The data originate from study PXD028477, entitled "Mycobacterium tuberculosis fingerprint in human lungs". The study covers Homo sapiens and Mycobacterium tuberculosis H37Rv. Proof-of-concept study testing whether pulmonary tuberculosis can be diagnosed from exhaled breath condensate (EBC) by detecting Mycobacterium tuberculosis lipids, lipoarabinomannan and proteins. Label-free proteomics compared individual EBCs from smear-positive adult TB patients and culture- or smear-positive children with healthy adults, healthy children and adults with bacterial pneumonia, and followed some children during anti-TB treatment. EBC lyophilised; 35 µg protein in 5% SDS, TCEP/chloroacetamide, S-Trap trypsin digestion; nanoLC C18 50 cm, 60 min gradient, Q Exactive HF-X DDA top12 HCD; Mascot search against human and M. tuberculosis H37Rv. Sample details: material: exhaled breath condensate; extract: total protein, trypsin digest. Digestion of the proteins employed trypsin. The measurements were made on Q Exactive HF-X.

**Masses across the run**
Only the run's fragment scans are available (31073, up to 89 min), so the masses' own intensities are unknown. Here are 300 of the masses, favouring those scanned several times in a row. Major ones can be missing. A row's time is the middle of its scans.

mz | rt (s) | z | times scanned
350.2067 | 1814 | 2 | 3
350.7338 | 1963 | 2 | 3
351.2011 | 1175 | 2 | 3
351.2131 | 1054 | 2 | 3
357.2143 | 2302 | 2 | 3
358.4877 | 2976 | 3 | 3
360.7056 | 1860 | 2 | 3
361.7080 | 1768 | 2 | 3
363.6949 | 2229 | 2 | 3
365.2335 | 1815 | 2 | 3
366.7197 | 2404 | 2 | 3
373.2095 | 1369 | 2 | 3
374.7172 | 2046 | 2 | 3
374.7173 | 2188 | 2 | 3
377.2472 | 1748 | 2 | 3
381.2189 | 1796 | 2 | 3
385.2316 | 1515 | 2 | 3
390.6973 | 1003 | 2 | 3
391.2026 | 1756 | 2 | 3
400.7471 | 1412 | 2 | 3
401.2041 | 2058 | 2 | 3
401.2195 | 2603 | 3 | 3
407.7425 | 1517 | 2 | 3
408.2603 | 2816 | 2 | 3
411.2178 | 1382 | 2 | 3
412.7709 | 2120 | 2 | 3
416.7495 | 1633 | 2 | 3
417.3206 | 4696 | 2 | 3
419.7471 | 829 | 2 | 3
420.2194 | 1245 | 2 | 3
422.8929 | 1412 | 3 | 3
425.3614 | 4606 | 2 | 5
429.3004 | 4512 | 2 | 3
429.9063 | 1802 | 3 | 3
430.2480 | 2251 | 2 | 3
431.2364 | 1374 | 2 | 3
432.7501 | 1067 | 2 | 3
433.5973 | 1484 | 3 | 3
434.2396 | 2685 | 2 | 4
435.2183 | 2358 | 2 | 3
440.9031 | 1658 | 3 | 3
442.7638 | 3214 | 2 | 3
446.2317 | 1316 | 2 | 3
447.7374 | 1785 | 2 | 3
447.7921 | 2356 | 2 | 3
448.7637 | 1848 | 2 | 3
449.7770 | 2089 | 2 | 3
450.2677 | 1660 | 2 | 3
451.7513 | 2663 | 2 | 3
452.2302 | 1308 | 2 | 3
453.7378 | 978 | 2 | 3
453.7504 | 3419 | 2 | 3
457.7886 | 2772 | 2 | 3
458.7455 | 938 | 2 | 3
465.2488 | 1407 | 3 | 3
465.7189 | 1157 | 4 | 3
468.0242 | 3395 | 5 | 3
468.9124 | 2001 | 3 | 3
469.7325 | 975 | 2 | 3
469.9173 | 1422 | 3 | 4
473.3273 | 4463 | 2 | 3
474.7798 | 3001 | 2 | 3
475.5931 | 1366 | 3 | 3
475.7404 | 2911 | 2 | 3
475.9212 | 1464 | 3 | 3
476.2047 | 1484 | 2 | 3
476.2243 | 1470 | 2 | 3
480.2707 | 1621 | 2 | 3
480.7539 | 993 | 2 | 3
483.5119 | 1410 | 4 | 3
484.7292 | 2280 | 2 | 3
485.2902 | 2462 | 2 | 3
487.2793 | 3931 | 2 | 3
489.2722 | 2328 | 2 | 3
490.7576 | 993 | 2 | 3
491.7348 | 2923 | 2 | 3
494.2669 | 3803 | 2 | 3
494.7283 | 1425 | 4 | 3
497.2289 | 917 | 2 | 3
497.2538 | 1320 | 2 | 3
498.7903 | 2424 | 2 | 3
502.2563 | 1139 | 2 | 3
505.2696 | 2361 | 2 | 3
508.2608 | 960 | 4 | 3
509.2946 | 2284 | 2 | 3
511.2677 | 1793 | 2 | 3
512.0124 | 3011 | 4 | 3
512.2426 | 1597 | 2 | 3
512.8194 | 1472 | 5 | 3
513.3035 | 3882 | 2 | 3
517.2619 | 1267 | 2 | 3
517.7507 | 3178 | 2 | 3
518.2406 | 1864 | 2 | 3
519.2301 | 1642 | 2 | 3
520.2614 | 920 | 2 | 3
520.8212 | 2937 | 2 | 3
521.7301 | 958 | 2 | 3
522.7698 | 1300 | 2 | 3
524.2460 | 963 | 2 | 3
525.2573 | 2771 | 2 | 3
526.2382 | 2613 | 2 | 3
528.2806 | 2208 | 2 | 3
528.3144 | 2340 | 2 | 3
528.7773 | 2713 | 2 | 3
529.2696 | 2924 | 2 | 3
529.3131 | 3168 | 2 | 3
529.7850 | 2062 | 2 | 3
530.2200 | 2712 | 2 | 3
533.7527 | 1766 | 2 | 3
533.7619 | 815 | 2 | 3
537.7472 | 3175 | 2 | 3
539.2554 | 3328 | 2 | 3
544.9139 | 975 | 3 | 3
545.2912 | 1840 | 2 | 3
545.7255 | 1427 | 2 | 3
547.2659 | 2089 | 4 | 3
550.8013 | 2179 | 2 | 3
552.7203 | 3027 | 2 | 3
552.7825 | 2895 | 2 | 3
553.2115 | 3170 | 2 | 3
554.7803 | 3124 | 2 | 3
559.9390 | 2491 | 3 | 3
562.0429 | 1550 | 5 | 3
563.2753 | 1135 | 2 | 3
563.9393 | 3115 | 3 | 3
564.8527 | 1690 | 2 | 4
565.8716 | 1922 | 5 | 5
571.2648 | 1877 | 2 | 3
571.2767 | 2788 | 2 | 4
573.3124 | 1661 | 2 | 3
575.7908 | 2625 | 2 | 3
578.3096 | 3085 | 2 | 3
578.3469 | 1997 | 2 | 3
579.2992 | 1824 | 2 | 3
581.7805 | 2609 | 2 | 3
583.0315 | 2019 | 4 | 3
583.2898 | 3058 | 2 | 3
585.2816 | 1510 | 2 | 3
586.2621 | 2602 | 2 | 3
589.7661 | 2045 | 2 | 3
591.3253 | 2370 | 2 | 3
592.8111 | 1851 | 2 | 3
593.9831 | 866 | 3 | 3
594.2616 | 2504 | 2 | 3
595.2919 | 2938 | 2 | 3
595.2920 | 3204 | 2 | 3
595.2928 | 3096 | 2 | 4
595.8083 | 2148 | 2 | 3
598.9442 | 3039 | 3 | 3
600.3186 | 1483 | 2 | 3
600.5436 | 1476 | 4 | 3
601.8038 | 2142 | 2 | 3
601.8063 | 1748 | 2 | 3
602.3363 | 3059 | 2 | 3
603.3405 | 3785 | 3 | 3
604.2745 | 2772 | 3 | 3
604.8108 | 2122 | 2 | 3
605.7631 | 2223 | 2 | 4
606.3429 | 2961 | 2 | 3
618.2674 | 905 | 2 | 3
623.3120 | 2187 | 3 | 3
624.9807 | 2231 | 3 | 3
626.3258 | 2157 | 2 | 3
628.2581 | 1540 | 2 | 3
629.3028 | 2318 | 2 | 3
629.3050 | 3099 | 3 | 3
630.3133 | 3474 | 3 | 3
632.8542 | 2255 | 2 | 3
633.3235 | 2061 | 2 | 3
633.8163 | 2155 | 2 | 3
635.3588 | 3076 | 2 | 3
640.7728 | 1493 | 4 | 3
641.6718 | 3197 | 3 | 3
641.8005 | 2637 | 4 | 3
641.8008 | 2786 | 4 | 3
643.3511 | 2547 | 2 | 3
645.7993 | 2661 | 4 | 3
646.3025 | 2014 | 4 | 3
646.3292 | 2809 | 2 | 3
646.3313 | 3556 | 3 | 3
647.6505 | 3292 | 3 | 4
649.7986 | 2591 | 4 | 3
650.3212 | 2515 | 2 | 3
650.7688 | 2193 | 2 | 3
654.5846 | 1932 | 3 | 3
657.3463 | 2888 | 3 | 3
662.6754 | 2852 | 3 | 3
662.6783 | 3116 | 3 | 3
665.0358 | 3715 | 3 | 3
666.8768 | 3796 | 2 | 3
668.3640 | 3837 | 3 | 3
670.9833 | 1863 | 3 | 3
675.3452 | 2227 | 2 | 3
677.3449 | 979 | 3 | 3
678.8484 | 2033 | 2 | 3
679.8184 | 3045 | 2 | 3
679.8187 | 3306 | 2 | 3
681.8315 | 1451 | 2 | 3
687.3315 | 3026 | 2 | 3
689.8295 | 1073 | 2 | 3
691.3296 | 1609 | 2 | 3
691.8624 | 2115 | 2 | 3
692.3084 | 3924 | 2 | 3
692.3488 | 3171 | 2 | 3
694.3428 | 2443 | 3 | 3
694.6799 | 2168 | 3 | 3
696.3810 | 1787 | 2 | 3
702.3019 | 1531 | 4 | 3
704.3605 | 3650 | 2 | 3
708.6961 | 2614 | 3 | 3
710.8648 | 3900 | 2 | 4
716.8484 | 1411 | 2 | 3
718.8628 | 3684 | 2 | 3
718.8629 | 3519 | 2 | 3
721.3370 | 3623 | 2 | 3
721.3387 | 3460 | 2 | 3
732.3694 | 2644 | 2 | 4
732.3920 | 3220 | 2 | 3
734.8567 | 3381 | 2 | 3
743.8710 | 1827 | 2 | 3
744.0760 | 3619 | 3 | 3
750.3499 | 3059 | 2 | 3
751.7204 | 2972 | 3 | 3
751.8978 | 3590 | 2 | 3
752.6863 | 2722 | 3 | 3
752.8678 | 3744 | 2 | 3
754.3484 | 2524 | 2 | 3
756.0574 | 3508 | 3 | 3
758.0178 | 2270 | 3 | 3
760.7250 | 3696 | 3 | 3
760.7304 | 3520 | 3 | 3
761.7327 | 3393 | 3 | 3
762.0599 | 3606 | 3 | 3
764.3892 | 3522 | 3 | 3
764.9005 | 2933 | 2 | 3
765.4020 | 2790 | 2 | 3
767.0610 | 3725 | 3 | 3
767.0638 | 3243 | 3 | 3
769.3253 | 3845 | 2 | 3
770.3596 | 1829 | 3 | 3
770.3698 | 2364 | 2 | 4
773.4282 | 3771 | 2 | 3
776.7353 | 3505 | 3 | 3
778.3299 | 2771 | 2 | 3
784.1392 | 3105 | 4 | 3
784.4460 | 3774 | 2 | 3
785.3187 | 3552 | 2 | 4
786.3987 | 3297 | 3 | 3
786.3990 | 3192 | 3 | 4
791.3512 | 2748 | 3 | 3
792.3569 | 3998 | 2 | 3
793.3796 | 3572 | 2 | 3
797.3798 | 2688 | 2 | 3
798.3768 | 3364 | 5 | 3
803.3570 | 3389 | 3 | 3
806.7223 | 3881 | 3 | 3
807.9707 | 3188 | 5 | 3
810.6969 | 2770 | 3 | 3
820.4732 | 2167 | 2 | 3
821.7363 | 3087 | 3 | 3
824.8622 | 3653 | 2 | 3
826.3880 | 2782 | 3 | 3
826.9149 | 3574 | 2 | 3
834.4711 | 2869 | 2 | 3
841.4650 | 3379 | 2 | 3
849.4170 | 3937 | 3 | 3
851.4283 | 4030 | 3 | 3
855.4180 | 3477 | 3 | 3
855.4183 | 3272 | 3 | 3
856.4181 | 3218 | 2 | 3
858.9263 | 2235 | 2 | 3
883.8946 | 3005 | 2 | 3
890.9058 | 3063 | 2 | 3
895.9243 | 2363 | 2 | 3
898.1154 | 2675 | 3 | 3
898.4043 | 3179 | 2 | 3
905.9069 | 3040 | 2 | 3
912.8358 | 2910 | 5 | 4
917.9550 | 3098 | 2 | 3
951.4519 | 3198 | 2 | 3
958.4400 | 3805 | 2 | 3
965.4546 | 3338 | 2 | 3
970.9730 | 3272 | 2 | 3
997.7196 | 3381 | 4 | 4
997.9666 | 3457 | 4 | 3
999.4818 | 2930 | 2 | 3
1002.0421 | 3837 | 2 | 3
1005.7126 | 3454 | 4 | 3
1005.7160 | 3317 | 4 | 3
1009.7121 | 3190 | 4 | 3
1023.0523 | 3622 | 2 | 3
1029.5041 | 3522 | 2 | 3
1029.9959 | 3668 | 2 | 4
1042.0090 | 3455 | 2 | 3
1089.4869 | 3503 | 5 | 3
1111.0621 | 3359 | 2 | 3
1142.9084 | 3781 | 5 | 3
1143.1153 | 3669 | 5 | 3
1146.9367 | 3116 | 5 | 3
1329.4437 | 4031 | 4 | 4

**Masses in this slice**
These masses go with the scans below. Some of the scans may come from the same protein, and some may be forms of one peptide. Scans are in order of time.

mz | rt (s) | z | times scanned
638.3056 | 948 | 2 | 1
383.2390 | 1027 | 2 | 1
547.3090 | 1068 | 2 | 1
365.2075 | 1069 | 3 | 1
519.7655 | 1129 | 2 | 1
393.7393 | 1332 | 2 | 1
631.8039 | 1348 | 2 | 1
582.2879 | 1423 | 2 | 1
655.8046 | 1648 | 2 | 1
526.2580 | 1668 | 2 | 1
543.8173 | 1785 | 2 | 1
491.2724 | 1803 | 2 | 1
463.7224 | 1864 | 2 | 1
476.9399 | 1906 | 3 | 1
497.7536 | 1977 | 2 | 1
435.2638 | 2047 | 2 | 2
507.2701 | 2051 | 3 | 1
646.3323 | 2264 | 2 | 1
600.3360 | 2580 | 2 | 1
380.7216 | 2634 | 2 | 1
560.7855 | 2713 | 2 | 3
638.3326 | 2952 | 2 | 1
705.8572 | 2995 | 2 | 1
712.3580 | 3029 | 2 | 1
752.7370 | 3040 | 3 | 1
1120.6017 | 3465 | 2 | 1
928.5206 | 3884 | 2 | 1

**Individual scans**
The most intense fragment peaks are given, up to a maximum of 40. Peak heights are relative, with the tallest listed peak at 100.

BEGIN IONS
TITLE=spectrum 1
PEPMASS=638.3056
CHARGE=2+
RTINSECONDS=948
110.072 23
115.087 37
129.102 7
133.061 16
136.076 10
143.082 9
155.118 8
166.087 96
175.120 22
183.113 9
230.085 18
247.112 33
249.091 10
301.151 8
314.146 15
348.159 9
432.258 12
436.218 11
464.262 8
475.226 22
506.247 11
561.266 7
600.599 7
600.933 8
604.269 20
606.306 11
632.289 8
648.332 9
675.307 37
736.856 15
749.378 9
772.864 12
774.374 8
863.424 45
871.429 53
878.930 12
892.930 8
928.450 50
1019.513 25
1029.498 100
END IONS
Ion assignments: 175.120 = y1, 475.226 = y4, 604.269 = y5, 675.307 = y6, 774.374 = y7, 871.429 = y8, 436.218 = y8 2+, 928.450 = y9, 1029.498 = y10, 247.112 = b2, 348.159 = b3, 506.247 = y10-H2O 2+, 183.113 = b2-CH4SO, 606.306 = parent-CH4SO 2+, 249.091 = internal M(+15.99)T
Best match: VM(+15.99)TGPVAEGNER
Confidence in the match: near certain, 99%
Source protein: NADH-quinone oxidoreductase subunit M (nuoM, P9WIW5, Mycobacterium tuberculosis)

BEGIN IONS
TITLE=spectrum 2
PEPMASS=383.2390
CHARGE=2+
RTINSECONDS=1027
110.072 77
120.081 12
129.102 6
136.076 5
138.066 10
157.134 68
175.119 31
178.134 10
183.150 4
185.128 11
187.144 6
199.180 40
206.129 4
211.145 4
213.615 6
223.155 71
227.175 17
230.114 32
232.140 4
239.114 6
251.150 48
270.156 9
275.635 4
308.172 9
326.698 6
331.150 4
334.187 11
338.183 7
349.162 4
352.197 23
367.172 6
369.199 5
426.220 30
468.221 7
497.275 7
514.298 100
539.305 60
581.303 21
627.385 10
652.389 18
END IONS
Ion assignments: 175.119 = y1, 232.140 = y2, 369.199 = y3, 426.220 = y4, 213.615 = y4 2+, 539.305 = y5, 270.156 = y5 2+, 652.389 = y6, 326.698 = y6 2+, 227.175 = b2, 199.180 = a2, 308.172 = internal LGH, 110.072 = H immonium
Best match: ILLGHGR
Confidence in the match: near certain, 99%
Source protein: Possible molybdopterin biosynthesis protein MoeW (moeW, P95234, Mycobacterium tuberculosis)

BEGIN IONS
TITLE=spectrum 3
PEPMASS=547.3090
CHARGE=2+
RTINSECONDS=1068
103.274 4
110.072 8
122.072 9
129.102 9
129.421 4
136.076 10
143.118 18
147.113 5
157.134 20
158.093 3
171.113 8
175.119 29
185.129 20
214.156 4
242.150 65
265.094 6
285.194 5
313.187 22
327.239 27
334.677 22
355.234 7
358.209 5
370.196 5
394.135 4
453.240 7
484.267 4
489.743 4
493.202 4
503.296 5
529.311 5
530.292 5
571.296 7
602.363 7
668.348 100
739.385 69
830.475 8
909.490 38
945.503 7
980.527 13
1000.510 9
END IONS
Ion assignments: 175.119 = y1, 484.267 = y4, 571.296 = y5, 668.348 = y6, 334.677 = y6 2+, 739.385 = y7, 370.196 = y7 2+, 909.490 = y9, 980.527 = y10, 185.129 = b2, 242.150 = b3, 355.234 = b4, 158.093 = y1-NH3, 157.134 = a2, 214.156 = a3, 327.239 = a4, 143.118 = internal GI-CO, 171.113 = internal GI, 313.187 = internal AGIA, 110.072 = H immonium
Best match: IAGIAPSATHR
Confidence in the match: near certain, 99%
Source protein: Possible molybdopterin biosynthesis protein MoeW (moeW, P95234, Mycobacterium tuberculosis)

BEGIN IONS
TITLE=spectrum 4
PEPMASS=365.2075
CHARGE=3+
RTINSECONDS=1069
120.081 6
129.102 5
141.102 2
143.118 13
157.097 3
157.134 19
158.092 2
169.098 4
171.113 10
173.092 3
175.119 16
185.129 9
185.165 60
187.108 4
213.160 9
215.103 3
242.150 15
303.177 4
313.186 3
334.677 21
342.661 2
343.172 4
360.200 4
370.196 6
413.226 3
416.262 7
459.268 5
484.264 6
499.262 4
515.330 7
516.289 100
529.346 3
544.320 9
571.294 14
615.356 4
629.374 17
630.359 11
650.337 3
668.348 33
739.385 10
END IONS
Same neutral mass as scan 3, at another charge and at about the same time. Recurring here: that scan's b3, y1, y4, y5, y6, y6 2+, y7 and y7 2+.
Ion assignments: 175.119 = y1, 413.226 = y3, 484.264 = y4, 571.294 = y5, 668.348 = y6, 334.677 = y6 2+, 739.385 = y7, 370.196 = y7 2+, 185.129 = b2, 242.150 = b3, 158.092 = y1-NH3, 650.337 = y6-H2O, 157.134 = a2, 313.186 = internal AGIA
Best match: IAGIAPSATHR
Confidence in the match: near certain, 99%
Source protein: Possible molybdopterin biosynthesis protein MoeW (moeW, P95234, Mycobacterium tuberculosis)

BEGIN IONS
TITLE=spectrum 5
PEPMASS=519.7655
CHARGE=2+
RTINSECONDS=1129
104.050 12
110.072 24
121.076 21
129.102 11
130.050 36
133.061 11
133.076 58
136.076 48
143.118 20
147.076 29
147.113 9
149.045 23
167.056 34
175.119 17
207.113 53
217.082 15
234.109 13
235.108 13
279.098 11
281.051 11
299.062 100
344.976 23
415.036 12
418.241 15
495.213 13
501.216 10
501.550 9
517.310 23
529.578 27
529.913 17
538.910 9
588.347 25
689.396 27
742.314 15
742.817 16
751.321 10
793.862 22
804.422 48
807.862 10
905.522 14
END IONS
Ion assignments: 175.119 = y1, 418.241 = y4, 517.310 = y5, 588.347 = y6, 689.396 = y7, 804.422 = y8, 235.108 = b2, 207.113 = a2, 136.076 = Y immonium
Best match: AYDTAVTAAR
Confidence in the match: near certain, 99%
Source protein: Bifunctional protein Rv2228c (Rv2228c, P9WLH5, Mycobacterium tuberculosis)

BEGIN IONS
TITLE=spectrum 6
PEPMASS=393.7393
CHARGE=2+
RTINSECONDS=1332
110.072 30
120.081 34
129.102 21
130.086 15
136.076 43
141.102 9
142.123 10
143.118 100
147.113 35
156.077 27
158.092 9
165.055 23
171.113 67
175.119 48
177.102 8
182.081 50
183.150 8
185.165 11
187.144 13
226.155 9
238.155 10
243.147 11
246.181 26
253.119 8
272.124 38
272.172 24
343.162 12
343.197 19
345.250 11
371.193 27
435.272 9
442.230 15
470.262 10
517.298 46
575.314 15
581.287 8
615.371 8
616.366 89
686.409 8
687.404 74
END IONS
Ion assignments: 147.113 = y1, 246.181 = y2, 345.250 = y3, 517.298 = y5, 616.366 = y6, 687.404 = y7, 171.113 = b2, 442.230 = b5, 129.102 = y1-H2O, 130.086 = y1-NH3, 143.118 = a2, 272.124 = internal VGD, 343.162 = internal AVGD, 371.193 = internal VGDV
Best match: VAVGDVVK
Confidence in the match: near certain, 99%
Source protein: Large ribosomal subunit protein bL21 (rplU, P9WHC3, Mycobacterium tuberculosis)

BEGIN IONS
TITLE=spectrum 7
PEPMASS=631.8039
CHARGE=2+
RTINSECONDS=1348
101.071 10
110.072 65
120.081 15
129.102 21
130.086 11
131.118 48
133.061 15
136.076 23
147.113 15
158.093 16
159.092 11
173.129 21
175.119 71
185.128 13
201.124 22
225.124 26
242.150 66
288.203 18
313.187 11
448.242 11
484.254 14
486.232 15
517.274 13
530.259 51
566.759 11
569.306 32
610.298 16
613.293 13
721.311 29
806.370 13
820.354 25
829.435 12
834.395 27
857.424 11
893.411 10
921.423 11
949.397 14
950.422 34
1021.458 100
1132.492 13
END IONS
Ion assignments: 147.113 = y1, 448.242 = y4, 806.370 = y7, 950.422 = y9, 1021.458 = y10, 242.150 = b2, 313.187 = b3, 129.102 = y1-H2O, 130.086 = y1-NH3, 1132.492 = y11-NH3, 225.124 = b2-NH3, 101.071 = Q immonium, 159.092 = W immonium
Best match: IQAGSGDWEATK
Confidence in the match: near certain, 99%
Source protein: AAA+ ATPase domain-containing protein (Rv2426c, P71922, Mycobacterium tuberculosis)

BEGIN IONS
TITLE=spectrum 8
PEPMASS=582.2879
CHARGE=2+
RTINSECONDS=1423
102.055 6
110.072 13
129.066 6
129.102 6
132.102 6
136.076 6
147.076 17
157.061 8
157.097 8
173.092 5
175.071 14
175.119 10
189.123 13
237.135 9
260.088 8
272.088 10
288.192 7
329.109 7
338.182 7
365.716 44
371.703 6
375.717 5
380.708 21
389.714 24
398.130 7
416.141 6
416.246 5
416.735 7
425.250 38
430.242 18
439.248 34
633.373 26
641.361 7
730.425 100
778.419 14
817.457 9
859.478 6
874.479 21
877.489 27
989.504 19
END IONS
Ion assignments: 175.119 = y1, 633.373 = y5, 730.425 = y6, 365.716 = y6 2+, 817.457 = y7, 874.479 = y8, 989.504 = y9, 175.071 = b2, 157.061 = b2-H2O, 272.088 = b3-H2O, 329.109 = b4-H2O, 416.141 = b5-H2O, 147.076 = a2, 260.088 = internal SDG, 136.076 = Y immonium
Best match: SSDGSPPYVVR
Confidence in the match: near certain, 99%
Source protein: Uncharacterized protein Rv0569 (Rv0569, P9WM83, Mycobacterium tuberculosis)

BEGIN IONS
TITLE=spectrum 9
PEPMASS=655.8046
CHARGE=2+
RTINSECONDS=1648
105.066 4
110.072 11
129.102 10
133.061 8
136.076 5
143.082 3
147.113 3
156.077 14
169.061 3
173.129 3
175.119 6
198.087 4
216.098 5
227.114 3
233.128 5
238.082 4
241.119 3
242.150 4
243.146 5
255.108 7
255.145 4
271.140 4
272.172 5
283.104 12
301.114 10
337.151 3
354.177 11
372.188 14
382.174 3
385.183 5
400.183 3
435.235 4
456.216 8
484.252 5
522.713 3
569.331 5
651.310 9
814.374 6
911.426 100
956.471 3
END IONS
Ion assignments: 175.119 = y1, 272.172 = y2, 435.235 = y3, 651.310 = y5, 814.374 = y6, 911.426 = y7, 456.216 = y7 2+, 301.114 = b4, 400.183 = b5, 255.145 = y2-NH3, 169.061 = b2-H2O, 283.104 = b4-H2O, 382.174 = b5-H2O, 216.098 = a3, 372.188 = a5, 271.140 = internal GGGV, 136.076 = Y immonium
Best match: EGGGVPYSEYPR
Confidence in the match: near certain, 99%
Source protein: S-adenosylmethionine-dependent methyltransferase Rv2258c (Rv2258c, O53532, Mycobacterium tuberculosis)

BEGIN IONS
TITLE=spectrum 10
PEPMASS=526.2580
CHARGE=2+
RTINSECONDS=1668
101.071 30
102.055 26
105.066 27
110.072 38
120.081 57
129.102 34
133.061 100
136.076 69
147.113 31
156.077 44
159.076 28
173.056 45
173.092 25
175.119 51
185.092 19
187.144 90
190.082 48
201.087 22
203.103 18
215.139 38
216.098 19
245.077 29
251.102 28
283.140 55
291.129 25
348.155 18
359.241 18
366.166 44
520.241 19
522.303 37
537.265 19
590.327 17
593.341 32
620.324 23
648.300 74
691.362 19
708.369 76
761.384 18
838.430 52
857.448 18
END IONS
Ion assignments: 175.119 = y1, 359.241 = y3, 522.303 = y4, 593.341 = y5, 708.369 = y6, 245.077 = b2, 102.055 = a1, 136.076 = Y immonium
Best match: EDVDAYALR
Confidence in the match: near certain, 99%
Source protein: Putative acyltransferase Rv0859 (fadA, O53871, Mycobacterium tuberculosis)

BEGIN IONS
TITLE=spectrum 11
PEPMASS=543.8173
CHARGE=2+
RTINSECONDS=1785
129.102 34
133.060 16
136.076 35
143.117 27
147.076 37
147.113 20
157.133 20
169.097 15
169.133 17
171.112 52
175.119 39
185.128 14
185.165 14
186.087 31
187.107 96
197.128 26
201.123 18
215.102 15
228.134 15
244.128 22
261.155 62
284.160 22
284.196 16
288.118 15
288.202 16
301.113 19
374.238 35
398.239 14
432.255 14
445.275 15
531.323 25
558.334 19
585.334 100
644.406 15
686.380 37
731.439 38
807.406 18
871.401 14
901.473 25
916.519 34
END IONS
Ion assignments: 175.119 = y1, 432.255 = y4, 531.323 = y5, 644.406 = y6, 731.439 = y7, 916.519 = y9, 171.112 = b2, 228.134 = b3, 143.117 = a2
Best match: VAGQSLVSAVR
Confidence in the match: near certain, 99%
Source protein: Probable acyl-CoA thioesterase II TesB2 (TEII) (tesB2, I6X4S7, Mycobacterium tuberculosis)

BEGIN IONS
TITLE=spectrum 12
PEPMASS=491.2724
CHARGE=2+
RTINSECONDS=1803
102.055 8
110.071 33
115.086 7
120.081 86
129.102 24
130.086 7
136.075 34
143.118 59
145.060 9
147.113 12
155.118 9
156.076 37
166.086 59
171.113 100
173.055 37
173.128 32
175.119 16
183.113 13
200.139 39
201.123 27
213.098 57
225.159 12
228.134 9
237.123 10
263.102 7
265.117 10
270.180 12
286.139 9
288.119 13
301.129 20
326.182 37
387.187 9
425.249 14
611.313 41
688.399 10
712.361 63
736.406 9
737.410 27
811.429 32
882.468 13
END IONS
Ion assignments: 156.076 = y1, 213.098 = y2, 326.182 = y3, 425.249 = y4, 611.313 = y6, 712.361 = y7, 811.429 = y8, 882.468 = y9, 171.113 = b2, 270.180 = b3, 143.118 = a2, 173.128 = internal VT-CO, 183.113 = internal VT-H2O, 201.123 = internal VT, 286.139 = internal GEV, 288.119 = internal TGE, 387.187 = internal VTGE, 102.055 = E immonium, 110.071 = H immonium
Best match: VAVTGEVLGH
Confidence in the match: near certain, 99%
Source protein: Large ribosomal subunit protein bL21 (rplU, P9WHC3, Mycobacterium tuberculosis)

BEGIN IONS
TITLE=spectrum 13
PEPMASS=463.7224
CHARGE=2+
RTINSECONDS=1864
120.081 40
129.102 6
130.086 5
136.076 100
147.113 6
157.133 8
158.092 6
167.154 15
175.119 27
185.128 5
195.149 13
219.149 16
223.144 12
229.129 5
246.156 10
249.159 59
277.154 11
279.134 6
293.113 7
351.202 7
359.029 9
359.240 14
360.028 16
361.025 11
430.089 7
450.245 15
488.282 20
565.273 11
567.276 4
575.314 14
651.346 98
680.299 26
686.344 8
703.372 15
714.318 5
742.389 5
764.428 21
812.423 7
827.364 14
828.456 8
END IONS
Ion assignments: 175.119 = y1, 450.245 = y4, 565.273 = y5, 680.299 = y6, 827.364 = y7, 158.092 = y1-NH3, 219.149 = a2, 120.081 = F immonium
Best match: VFDDAGFR
Confidence in the match: near certain, 99%
Source protein: Probable acyl-CoA thioesterase II TesB2 (TEII) (tesB2, I6X4S7, Mycobacterium tuberculosis)
Probably mixed in: YLYEIAR [z=2] - 246.156 = y2, 277.154 = b2, 359.240 = y3, 488.282 = y4, 651.346 = y5, 764.428 = y6

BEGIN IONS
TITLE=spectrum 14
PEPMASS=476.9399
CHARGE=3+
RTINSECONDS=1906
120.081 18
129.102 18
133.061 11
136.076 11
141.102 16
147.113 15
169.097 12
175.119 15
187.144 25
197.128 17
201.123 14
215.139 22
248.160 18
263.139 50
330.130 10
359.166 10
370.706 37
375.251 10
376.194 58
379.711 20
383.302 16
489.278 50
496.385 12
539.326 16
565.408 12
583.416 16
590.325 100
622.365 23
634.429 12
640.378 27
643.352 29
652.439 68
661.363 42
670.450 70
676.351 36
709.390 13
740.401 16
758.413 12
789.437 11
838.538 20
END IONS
Ion assignments: 147.113 = y1, 248.160 = y2, 676.351 = y6, 789.437 = y7, 539.326 = b5, 640.378 = b6, 129.102 = y1-H2O, 215.139 = y4-NH3 2+, 622.365 = b6-H2O
Best match: ATRPLTIDDVVTK
Confidence in the match: very likely, 90%
Source protein: Probable conserved transmembrane protein (Rv1072, O53420, Mycobacterium tuberculosis)

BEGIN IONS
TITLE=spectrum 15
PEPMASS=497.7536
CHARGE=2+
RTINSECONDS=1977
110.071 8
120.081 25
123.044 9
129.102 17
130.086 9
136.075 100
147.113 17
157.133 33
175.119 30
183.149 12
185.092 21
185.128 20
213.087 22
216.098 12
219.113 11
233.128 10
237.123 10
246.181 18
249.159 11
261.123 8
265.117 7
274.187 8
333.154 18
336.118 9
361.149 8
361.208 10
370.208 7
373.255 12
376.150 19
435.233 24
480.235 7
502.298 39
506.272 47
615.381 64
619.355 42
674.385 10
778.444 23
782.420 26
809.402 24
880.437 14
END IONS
Ion assignments: 175.119 = y1, 435.233 = y3, 506.272 = y4, 619.355 = y5, 782.420 = y6, 213.087 = b2, 376.150 = b3, 185.092 = a2, 157.133 = internal LA-CO, 185.128 = internal LA, 233.128 = internal PY-CO, 261.123 = internal PY, 136.075 = Y immonium
Best match: DPYLAPYR
Confidence in the match: near certain, 99%
Source protein: Probable conserved transmembrane protein (Rv1072, O53420, Mycobacterium tuberculosis)

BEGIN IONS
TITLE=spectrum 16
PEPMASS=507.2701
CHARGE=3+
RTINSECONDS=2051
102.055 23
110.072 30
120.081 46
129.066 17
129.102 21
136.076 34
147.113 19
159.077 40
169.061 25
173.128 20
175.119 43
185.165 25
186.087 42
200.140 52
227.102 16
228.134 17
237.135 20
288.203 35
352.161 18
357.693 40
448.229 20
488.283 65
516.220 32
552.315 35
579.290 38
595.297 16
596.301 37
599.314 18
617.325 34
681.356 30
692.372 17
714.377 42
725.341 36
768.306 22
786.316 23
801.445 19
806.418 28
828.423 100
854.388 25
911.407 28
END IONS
Ion assignments: 175.119 = y1, 288.203 = y2, 488.283 = y4, 617.325 = y5, 714.377 = y6, 357.693 = y6 2+, 828.423 = y7, 228.134 = b2, 579.290 = b5, 692.372 = b6, 806.418 = b7, 599.314 = y5-H2O, 200.140 = a2, 227.102 = internal PE, 237.135 = internal VH, 352.161 = internal VHD, 102.055 = E immonium, 110.072 = H immonium
Best match: NIVHDINPEAEIR
Confidence in the match: very likely, 90%
Source protein: Possible molybdopterin biosynthesis protein MoeW (moeW, P95234, Mycobacterium tuberculosis)

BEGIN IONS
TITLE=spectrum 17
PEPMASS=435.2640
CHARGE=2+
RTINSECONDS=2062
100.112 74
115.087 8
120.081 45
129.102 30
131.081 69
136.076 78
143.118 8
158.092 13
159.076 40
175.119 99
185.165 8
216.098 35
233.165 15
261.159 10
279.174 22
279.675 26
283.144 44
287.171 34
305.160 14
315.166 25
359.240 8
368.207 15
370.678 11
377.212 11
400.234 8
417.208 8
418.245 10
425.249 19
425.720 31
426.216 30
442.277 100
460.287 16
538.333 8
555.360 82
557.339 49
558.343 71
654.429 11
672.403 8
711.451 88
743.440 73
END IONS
Ion assignments: 175.119 = y1, 442.277 = y4, 555.360 = y5, 654.429 = y6, 711.451 = y7, 159.076 = b2, 216.098 = b3, 315.166 = b4, 158.092 = y1-NH3, 425.249 = y4-NH3, 538.333 = y5-NH3, 131.081 = a2, 287.171 = a4
Best match: SAGVIPGLR
Confidence in the match: near certain, 99%
Source protein: Possible molybdopterin biosynthesis protein MoeW (moeW, P95234, Mycobacterium tuberculosis)

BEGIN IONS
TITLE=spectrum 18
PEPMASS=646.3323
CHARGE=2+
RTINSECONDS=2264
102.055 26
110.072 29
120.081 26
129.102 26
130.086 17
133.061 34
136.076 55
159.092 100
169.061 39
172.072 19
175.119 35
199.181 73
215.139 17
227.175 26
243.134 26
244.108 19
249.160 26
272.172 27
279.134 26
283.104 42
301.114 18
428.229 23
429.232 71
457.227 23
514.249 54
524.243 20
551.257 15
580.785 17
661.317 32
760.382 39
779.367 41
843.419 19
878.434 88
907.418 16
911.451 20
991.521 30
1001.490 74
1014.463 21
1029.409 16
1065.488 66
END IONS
Ion assignments: 175.119 = y1, 661.317 = y5, 760.382 = y6, 907.418 = y7, 1065.488 = y9, 227.175 = b2, 843.419 = y7-CH4SO, 1001.490 = y9-CH4SO, 524.243 = y9-H2O 2+, 580.785 = y10-H2O 2+, 199.181 = a2, 457.227 = internal VDEL, 102.055 = E immonium
Best match: ILGTM(+15.99)VDELER
Confidence in the match: near certain, 99%
Source protein: Putative acyltransferase Rv0859 (fadA, O53871, Mycobacterium tuberculosis)

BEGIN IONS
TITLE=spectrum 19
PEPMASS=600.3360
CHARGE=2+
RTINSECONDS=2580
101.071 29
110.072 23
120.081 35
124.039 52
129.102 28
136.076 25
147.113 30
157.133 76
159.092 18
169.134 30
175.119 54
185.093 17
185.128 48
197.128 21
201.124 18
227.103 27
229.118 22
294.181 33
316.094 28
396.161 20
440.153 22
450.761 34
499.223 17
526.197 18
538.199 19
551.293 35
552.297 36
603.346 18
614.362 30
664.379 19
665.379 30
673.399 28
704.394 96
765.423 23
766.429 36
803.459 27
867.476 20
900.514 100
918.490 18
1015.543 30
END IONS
Ion assignments: 175.119 = y1, 603.346 = y5, 704.394 = y6, 803.459 = y7, 900.514 = y8, 450.761 = y8 2+, 1015.543 = y9, 185.128 = b2, 157.133 = a2
Best match: ALDPVTSELVR
Confidence in the match: near certain, 99%
Source protein: Uncharacterized protein Rv2313c (Rv2313c, P9WLB7, Mycobacterium tuberculosis)

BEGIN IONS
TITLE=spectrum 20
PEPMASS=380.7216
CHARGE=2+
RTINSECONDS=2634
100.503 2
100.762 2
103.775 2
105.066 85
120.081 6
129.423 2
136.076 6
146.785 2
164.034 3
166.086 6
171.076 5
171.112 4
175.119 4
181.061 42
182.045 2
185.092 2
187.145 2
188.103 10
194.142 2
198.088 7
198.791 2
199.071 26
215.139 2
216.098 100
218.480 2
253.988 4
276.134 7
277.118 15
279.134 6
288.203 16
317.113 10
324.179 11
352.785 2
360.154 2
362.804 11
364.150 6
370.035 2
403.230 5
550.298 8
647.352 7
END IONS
Ion assignments: none made
Best match: no peptide assigned

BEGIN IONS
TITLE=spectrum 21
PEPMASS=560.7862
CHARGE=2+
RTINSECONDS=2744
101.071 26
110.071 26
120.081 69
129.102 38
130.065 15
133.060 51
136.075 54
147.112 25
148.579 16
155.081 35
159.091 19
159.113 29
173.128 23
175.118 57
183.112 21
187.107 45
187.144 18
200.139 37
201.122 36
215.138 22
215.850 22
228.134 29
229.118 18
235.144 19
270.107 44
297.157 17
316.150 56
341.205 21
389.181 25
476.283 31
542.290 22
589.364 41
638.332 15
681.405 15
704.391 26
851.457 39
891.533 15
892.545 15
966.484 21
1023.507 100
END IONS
Ion assignments: none made
Best match: no reliable match

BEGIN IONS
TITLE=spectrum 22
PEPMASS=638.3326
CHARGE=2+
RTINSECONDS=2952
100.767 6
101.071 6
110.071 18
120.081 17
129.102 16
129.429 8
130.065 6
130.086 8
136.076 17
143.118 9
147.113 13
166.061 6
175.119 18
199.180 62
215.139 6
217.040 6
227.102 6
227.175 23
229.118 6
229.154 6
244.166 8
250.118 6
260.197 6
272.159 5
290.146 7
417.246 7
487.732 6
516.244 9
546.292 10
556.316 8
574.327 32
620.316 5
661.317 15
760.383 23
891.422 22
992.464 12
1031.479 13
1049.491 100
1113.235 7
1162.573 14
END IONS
Relative to scan 18, the neutral mass is about 16.00 Da lighter. The peaks in common include that scan's b2, y1, y5 and y6. Shifted by that mass: scan 18's y7 to 891.422, y9 to 1049.491.
Ion assignments: 175.119 = y1, 417.246 = y3, 546.292 = y4, 661.317 = y5, 760.383 = y6, 891.422 = y7, 992.464 = y8, 1049.491 = y9, 1162.573 = y10, 227.175 = b2, 487.732 = y8-H2O 2+, 1031.479 = y9-H2O, 516.244 = y9-H2O 2+, 199.180 = a2, 272.159 = internal LGT
Best match: ILGTMVDELER
Confidence in the match: near certain, 99%
Source protein: Putative acyltransferase Rv0859 (fadA, O53871, Mycobacterium tuberculosis)

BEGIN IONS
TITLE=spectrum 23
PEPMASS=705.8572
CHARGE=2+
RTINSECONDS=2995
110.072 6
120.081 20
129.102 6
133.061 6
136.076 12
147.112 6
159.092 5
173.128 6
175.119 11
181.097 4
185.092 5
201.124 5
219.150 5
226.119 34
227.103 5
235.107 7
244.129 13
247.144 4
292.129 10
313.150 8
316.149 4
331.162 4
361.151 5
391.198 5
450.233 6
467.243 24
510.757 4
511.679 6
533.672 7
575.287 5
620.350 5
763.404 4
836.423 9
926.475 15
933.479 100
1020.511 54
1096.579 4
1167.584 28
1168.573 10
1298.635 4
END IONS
Ion assignments: 175.119 = y1, 620.350 = y5, 836.423 = y7, 933.479 = y8, 467.243 = y8 2+, 1020.511 = y9, 510.757 = y9 2+, 1167.584 = y10, 244.129 = b3, 391.198 = b4, 575.287 = b6, 226.119 = b3-H2O, 185.092 = internal SP, 219.150 = internal VF-CO, 227.103 = internal PE, 235.107 = internal FS, 247.144 = internal VF, 292.129 = internal SGF, 120.081 = F immonium
Best match: GSVFSPESGFLQR
Confidence in the match: near certain, 99%
Source protein: Probable acyl-CoA thioesterase II TesB2 (TEII) (tesB2, I6X4S7, Mycobacterium tuberculosis)
Probably mixed in: ISDAVYQAELFR [z=2] - 201.124 = b2, 316.149 = b3, 926.475 = y7, 1096.579 = y9, 1298.635 = y11

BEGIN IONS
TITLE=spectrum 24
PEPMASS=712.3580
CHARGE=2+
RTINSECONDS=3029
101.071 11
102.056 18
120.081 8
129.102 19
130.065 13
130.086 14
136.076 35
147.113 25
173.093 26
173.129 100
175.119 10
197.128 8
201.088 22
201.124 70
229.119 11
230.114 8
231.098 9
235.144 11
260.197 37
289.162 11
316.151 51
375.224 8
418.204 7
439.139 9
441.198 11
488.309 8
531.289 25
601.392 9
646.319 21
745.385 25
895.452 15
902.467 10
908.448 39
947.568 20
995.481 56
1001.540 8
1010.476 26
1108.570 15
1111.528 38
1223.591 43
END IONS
Ion assignments: 175.119 = y1, 289.162 = y2, 418.204 = y3, 531.289 = y4, 646.319 = y5, 745.385 = y6, 908.448 = y7, 995.481 = y8, 1108.570 = y9, 1223.591 = y10, 201.124 = b2, 316.151 = b3, 173.129 = a2, 229.119 = internal ID, 102.056 = E immonium, 136.076 = Y immonium
Best match: SIDLSYVDIENR
Confidence in the match: near certain, 99%
Source protein: Possible molybdopterin biosynthesis protein MoeW (moeW, P95234, Mycobacterium tuberculosis)

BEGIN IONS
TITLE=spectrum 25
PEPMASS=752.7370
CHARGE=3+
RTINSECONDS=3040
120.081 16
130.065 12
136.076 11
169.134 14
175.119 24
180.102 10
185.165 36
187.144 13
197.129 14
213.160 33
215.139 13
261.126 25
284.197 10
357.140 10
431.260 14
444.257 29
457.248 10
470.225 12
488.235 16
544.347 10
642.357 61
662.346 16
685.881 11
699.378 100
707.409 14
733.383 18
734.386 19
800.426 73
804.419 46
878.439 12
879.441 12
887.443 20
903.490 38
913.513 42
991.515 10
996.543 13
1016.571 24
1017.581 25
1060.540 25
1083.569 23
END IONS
Ion assignments: 175.119 = y1, 444.257 = y4, 642.357 = y6, 699.378 = y7, 800.426 = y8, 913.513 = y9, 1060.540 = y10, 213.160 = b2, 284.197 = b3, 887.443 = b10, 1083.569 = b12, 996.543 = y10-CH4SO, 734.386 = y14-NH3 2+, 185.165 = a2, 169.134 = internal PV-CO, 197.129 = internal PV, 261.126 = internal IM(+15.99), 457.248 = internal PVIM(+15.99)
Best match: IVATATSGADPVIM(+15.99)LTGPTPATR
Confidence in the match: near certain, 99%
Source protein: Putative acyltransferase Rv0859 (fadA, O53871, Mycobacterium tuberculosis)
Probably mixed in: ITDSALVAAATLSDR [z=2] - 215.139 = b2, 488.235 = b5, 662.346 = y6, 733.383 = y7, 804.419 = y8, 903.490 = y9, 1016.571 = y10

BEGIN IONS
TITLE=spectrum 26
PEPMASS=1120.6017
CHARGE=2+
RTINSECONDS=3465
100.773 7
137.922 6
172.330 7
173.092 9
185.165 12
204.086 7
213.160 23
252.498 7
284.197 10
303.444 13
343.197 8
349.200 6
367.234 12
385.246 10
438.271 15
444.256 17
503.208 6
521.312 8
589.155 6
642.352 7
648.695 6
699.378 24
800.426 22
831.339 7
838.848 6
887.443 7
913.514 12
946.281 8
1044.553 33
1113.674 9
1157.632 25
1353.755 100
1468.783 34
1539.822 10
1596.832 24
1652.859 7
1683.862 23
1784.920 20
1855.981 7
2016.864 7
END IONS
Against scan 25, this peptide measures about 16.00 Da lighter. Recurring here: scan 25's b2, b3, b10, y4, y6, y7, y8 and y9. Moved by the same mass: that scan's y10 to 1044.553.
Ion assignments: 444.256 = y4, 642.352 = y6, 699.378 = y7, 800.426 = y8, 913.514 = y9, 1044.553 = y10, 1157.632 = y11, 1353.755 = y13, 1468.783 = y14, 1539.822 = y15, 1596.832 = y16, 1683.862 = y17, 1784.920 = y18, 213.160 = b2, 284.197 = b3, 385.246 = b4, 887.443 = b10, 367.234 = b4-H2O, 438.271 = b5-H2O, 185.165 = a2, 173.092 = internal AT, 343.197 = internal VATA
Best match: IVATATSGADPVIMLTGPTPATR
Confidence in the match: near certain, 99%
Source protein: Putative acyltransferase Rv0859 (fadA, O53871, Mycobacterium tuberculosis)

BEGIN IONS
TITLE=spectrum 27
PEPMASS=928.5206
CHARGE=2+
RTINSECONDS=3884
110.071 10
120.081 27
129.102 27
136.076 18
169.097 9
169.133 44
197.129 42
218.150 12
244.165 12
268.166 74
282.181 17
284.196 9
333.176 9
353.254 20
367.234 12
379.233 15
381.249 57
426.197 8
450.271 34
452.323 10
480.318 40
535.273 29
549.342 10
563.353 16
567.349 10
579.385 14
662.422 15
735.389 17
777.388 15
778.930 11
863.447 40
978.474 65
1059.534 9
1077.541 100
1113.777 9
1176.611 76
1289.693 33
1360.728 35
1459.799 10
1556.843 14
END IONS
Ion assignments: 218.150 = y2, 333.176 = y3, 535.273 = y5, 735.389 = y7, 863.447 = y9, 978.474 = y10, 1077.541 = y11, 1176.611 = y12, 1289.693 = y13, 1360.728 = y14, 1459.799 = y15, 1556.843 = y16, 778.930 = y16 2+, 567.349 = b6, 129.102 = y1-H2O, 1059.534 = y11-H2O, 169.097 = b2-H2O, 282.181 = b3-H2O, 379.233 = b4-H2O, 549.342 = b6-H2O, 662.422 = b7-H2O, 169.133 = internal PV-CO, 197.129 = internal PV, 268.166 = internal PVA, 284.196 = internal VAL, 381.249 = internal LPVA, 480.318 = internal PVALV, 579.385 = internal PVALVV
Best match: VSLPVALVVDGATVTTDAK
Confidence in the match: near certain, 99%
Source protein: Large ribosomal subunit protein bL21 (rplU, P9WHC3, Mycobacterium tuberculosis)

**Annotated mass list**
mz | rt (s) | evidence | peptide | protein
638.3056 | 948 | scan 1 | VM(+15.99)TGPVAEGNER | nuoM
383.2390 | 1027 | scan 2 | ILLGHGR | moeW
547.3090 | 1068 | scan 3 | IAGIAPSATHR | moeW
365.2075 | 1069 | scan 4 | IAGIAPSATHR | moeW
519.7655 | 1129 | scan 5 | AYDTAVTAAR | Rv2228c
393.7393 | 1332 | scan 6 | VAVGDVVK | rplU
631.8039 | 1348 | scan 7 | IQAGSGDWEATK | AAA+ ATPase domain-containing protein (P71922)
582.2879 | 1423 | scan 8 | SSDGSPPYVVR | Rv0569
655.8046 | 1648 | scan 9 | EGGGVPYSEYPR | Rv2258c
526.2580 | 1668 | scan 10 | EDVDAYALR | fadA
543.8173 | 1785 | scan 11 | VAGQSLVSAVR | tesB2
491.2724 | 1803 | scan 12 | VAVTGEVLGH | rplU
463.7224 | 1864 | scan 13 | VFDDAGFR | tesB2
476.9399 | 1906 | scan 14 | ATRPLTIDDVVTK | Probable conserved transmembrane protein (O53420)
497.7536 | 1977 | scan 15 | DPYLAPYR | Probable conserved transmembrane protein (O53420)
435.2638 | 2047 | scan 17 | SAGVIPGLR | moeW
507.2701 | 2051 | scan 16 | NIVHDINPEAEIR | moeW
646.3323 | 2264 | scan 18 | ILGTM(+15.99)VDELER | fadA
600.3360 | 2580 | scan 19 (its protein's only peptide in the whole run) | ALDPVTSELVR | Rv2313c (rests on one peptide)
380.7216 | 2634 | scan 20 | no label | -
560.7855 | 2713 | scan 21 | no label | -
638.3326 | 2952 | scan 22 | ILGTMVDELER | fadA
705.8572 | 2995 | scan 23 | GSVFSPESGFLQR | tesB2
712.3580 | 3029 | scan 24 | SIDLSYVDIENR | moeW
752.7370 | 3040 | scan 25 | IVATATSGADPVIM(+15.99)LTGPTPATR | fadA
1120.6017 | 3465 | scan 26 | IVATATSGADPVIMLTGPTPATR | fadA
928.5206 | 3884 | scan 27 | VSLPVALVVDGATVTTDAK | rplU

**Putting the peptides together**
- Scans 2, 3, 4, 16, 17 and 24: 5 peptides of Possible molybdopterin biosynthesis protein MoeW (moeW, P95234, Mycobacterium tuberculosis). These scans cover residues 103-115, 204-214, 216-227, 250-256 and 302-310 of its 318 residues.
- Scans 6, 12 and 27: 3 peptides of Large ribosomal subunit protein bL21 (rplU, P9WHC3, Mycobacterium tuberculosis). These scans cover residues 16-23, 35-53 and 58-67 of its 103 residues.
- Scans 10, 18, 22, 25 and 26: 3 peptides of Putative acyltransferase Rv0859 (fadA, O53871, Mycobacterium tuberculosis). These scans cover residues 165-173, 286-308 and 368-378 of its 403 residues.
- Scans 11, 13 and 23: 3 peptides of Probable acyl-CoA thioesterase II TesB2 (TEII) (tesB2, I6X4S7, Mycobacterium tuberculosis). These scans cover residues 19-31, 37-47 and 136-143 of its 281 residues.
- Scans 14 and 15: 2 peptides of Probable conserved transmembrane protein (Rv1072, O53420, Mycobacterium tuberculosis). These scans cover residues 34-41 and 45-57 of its 278 residues.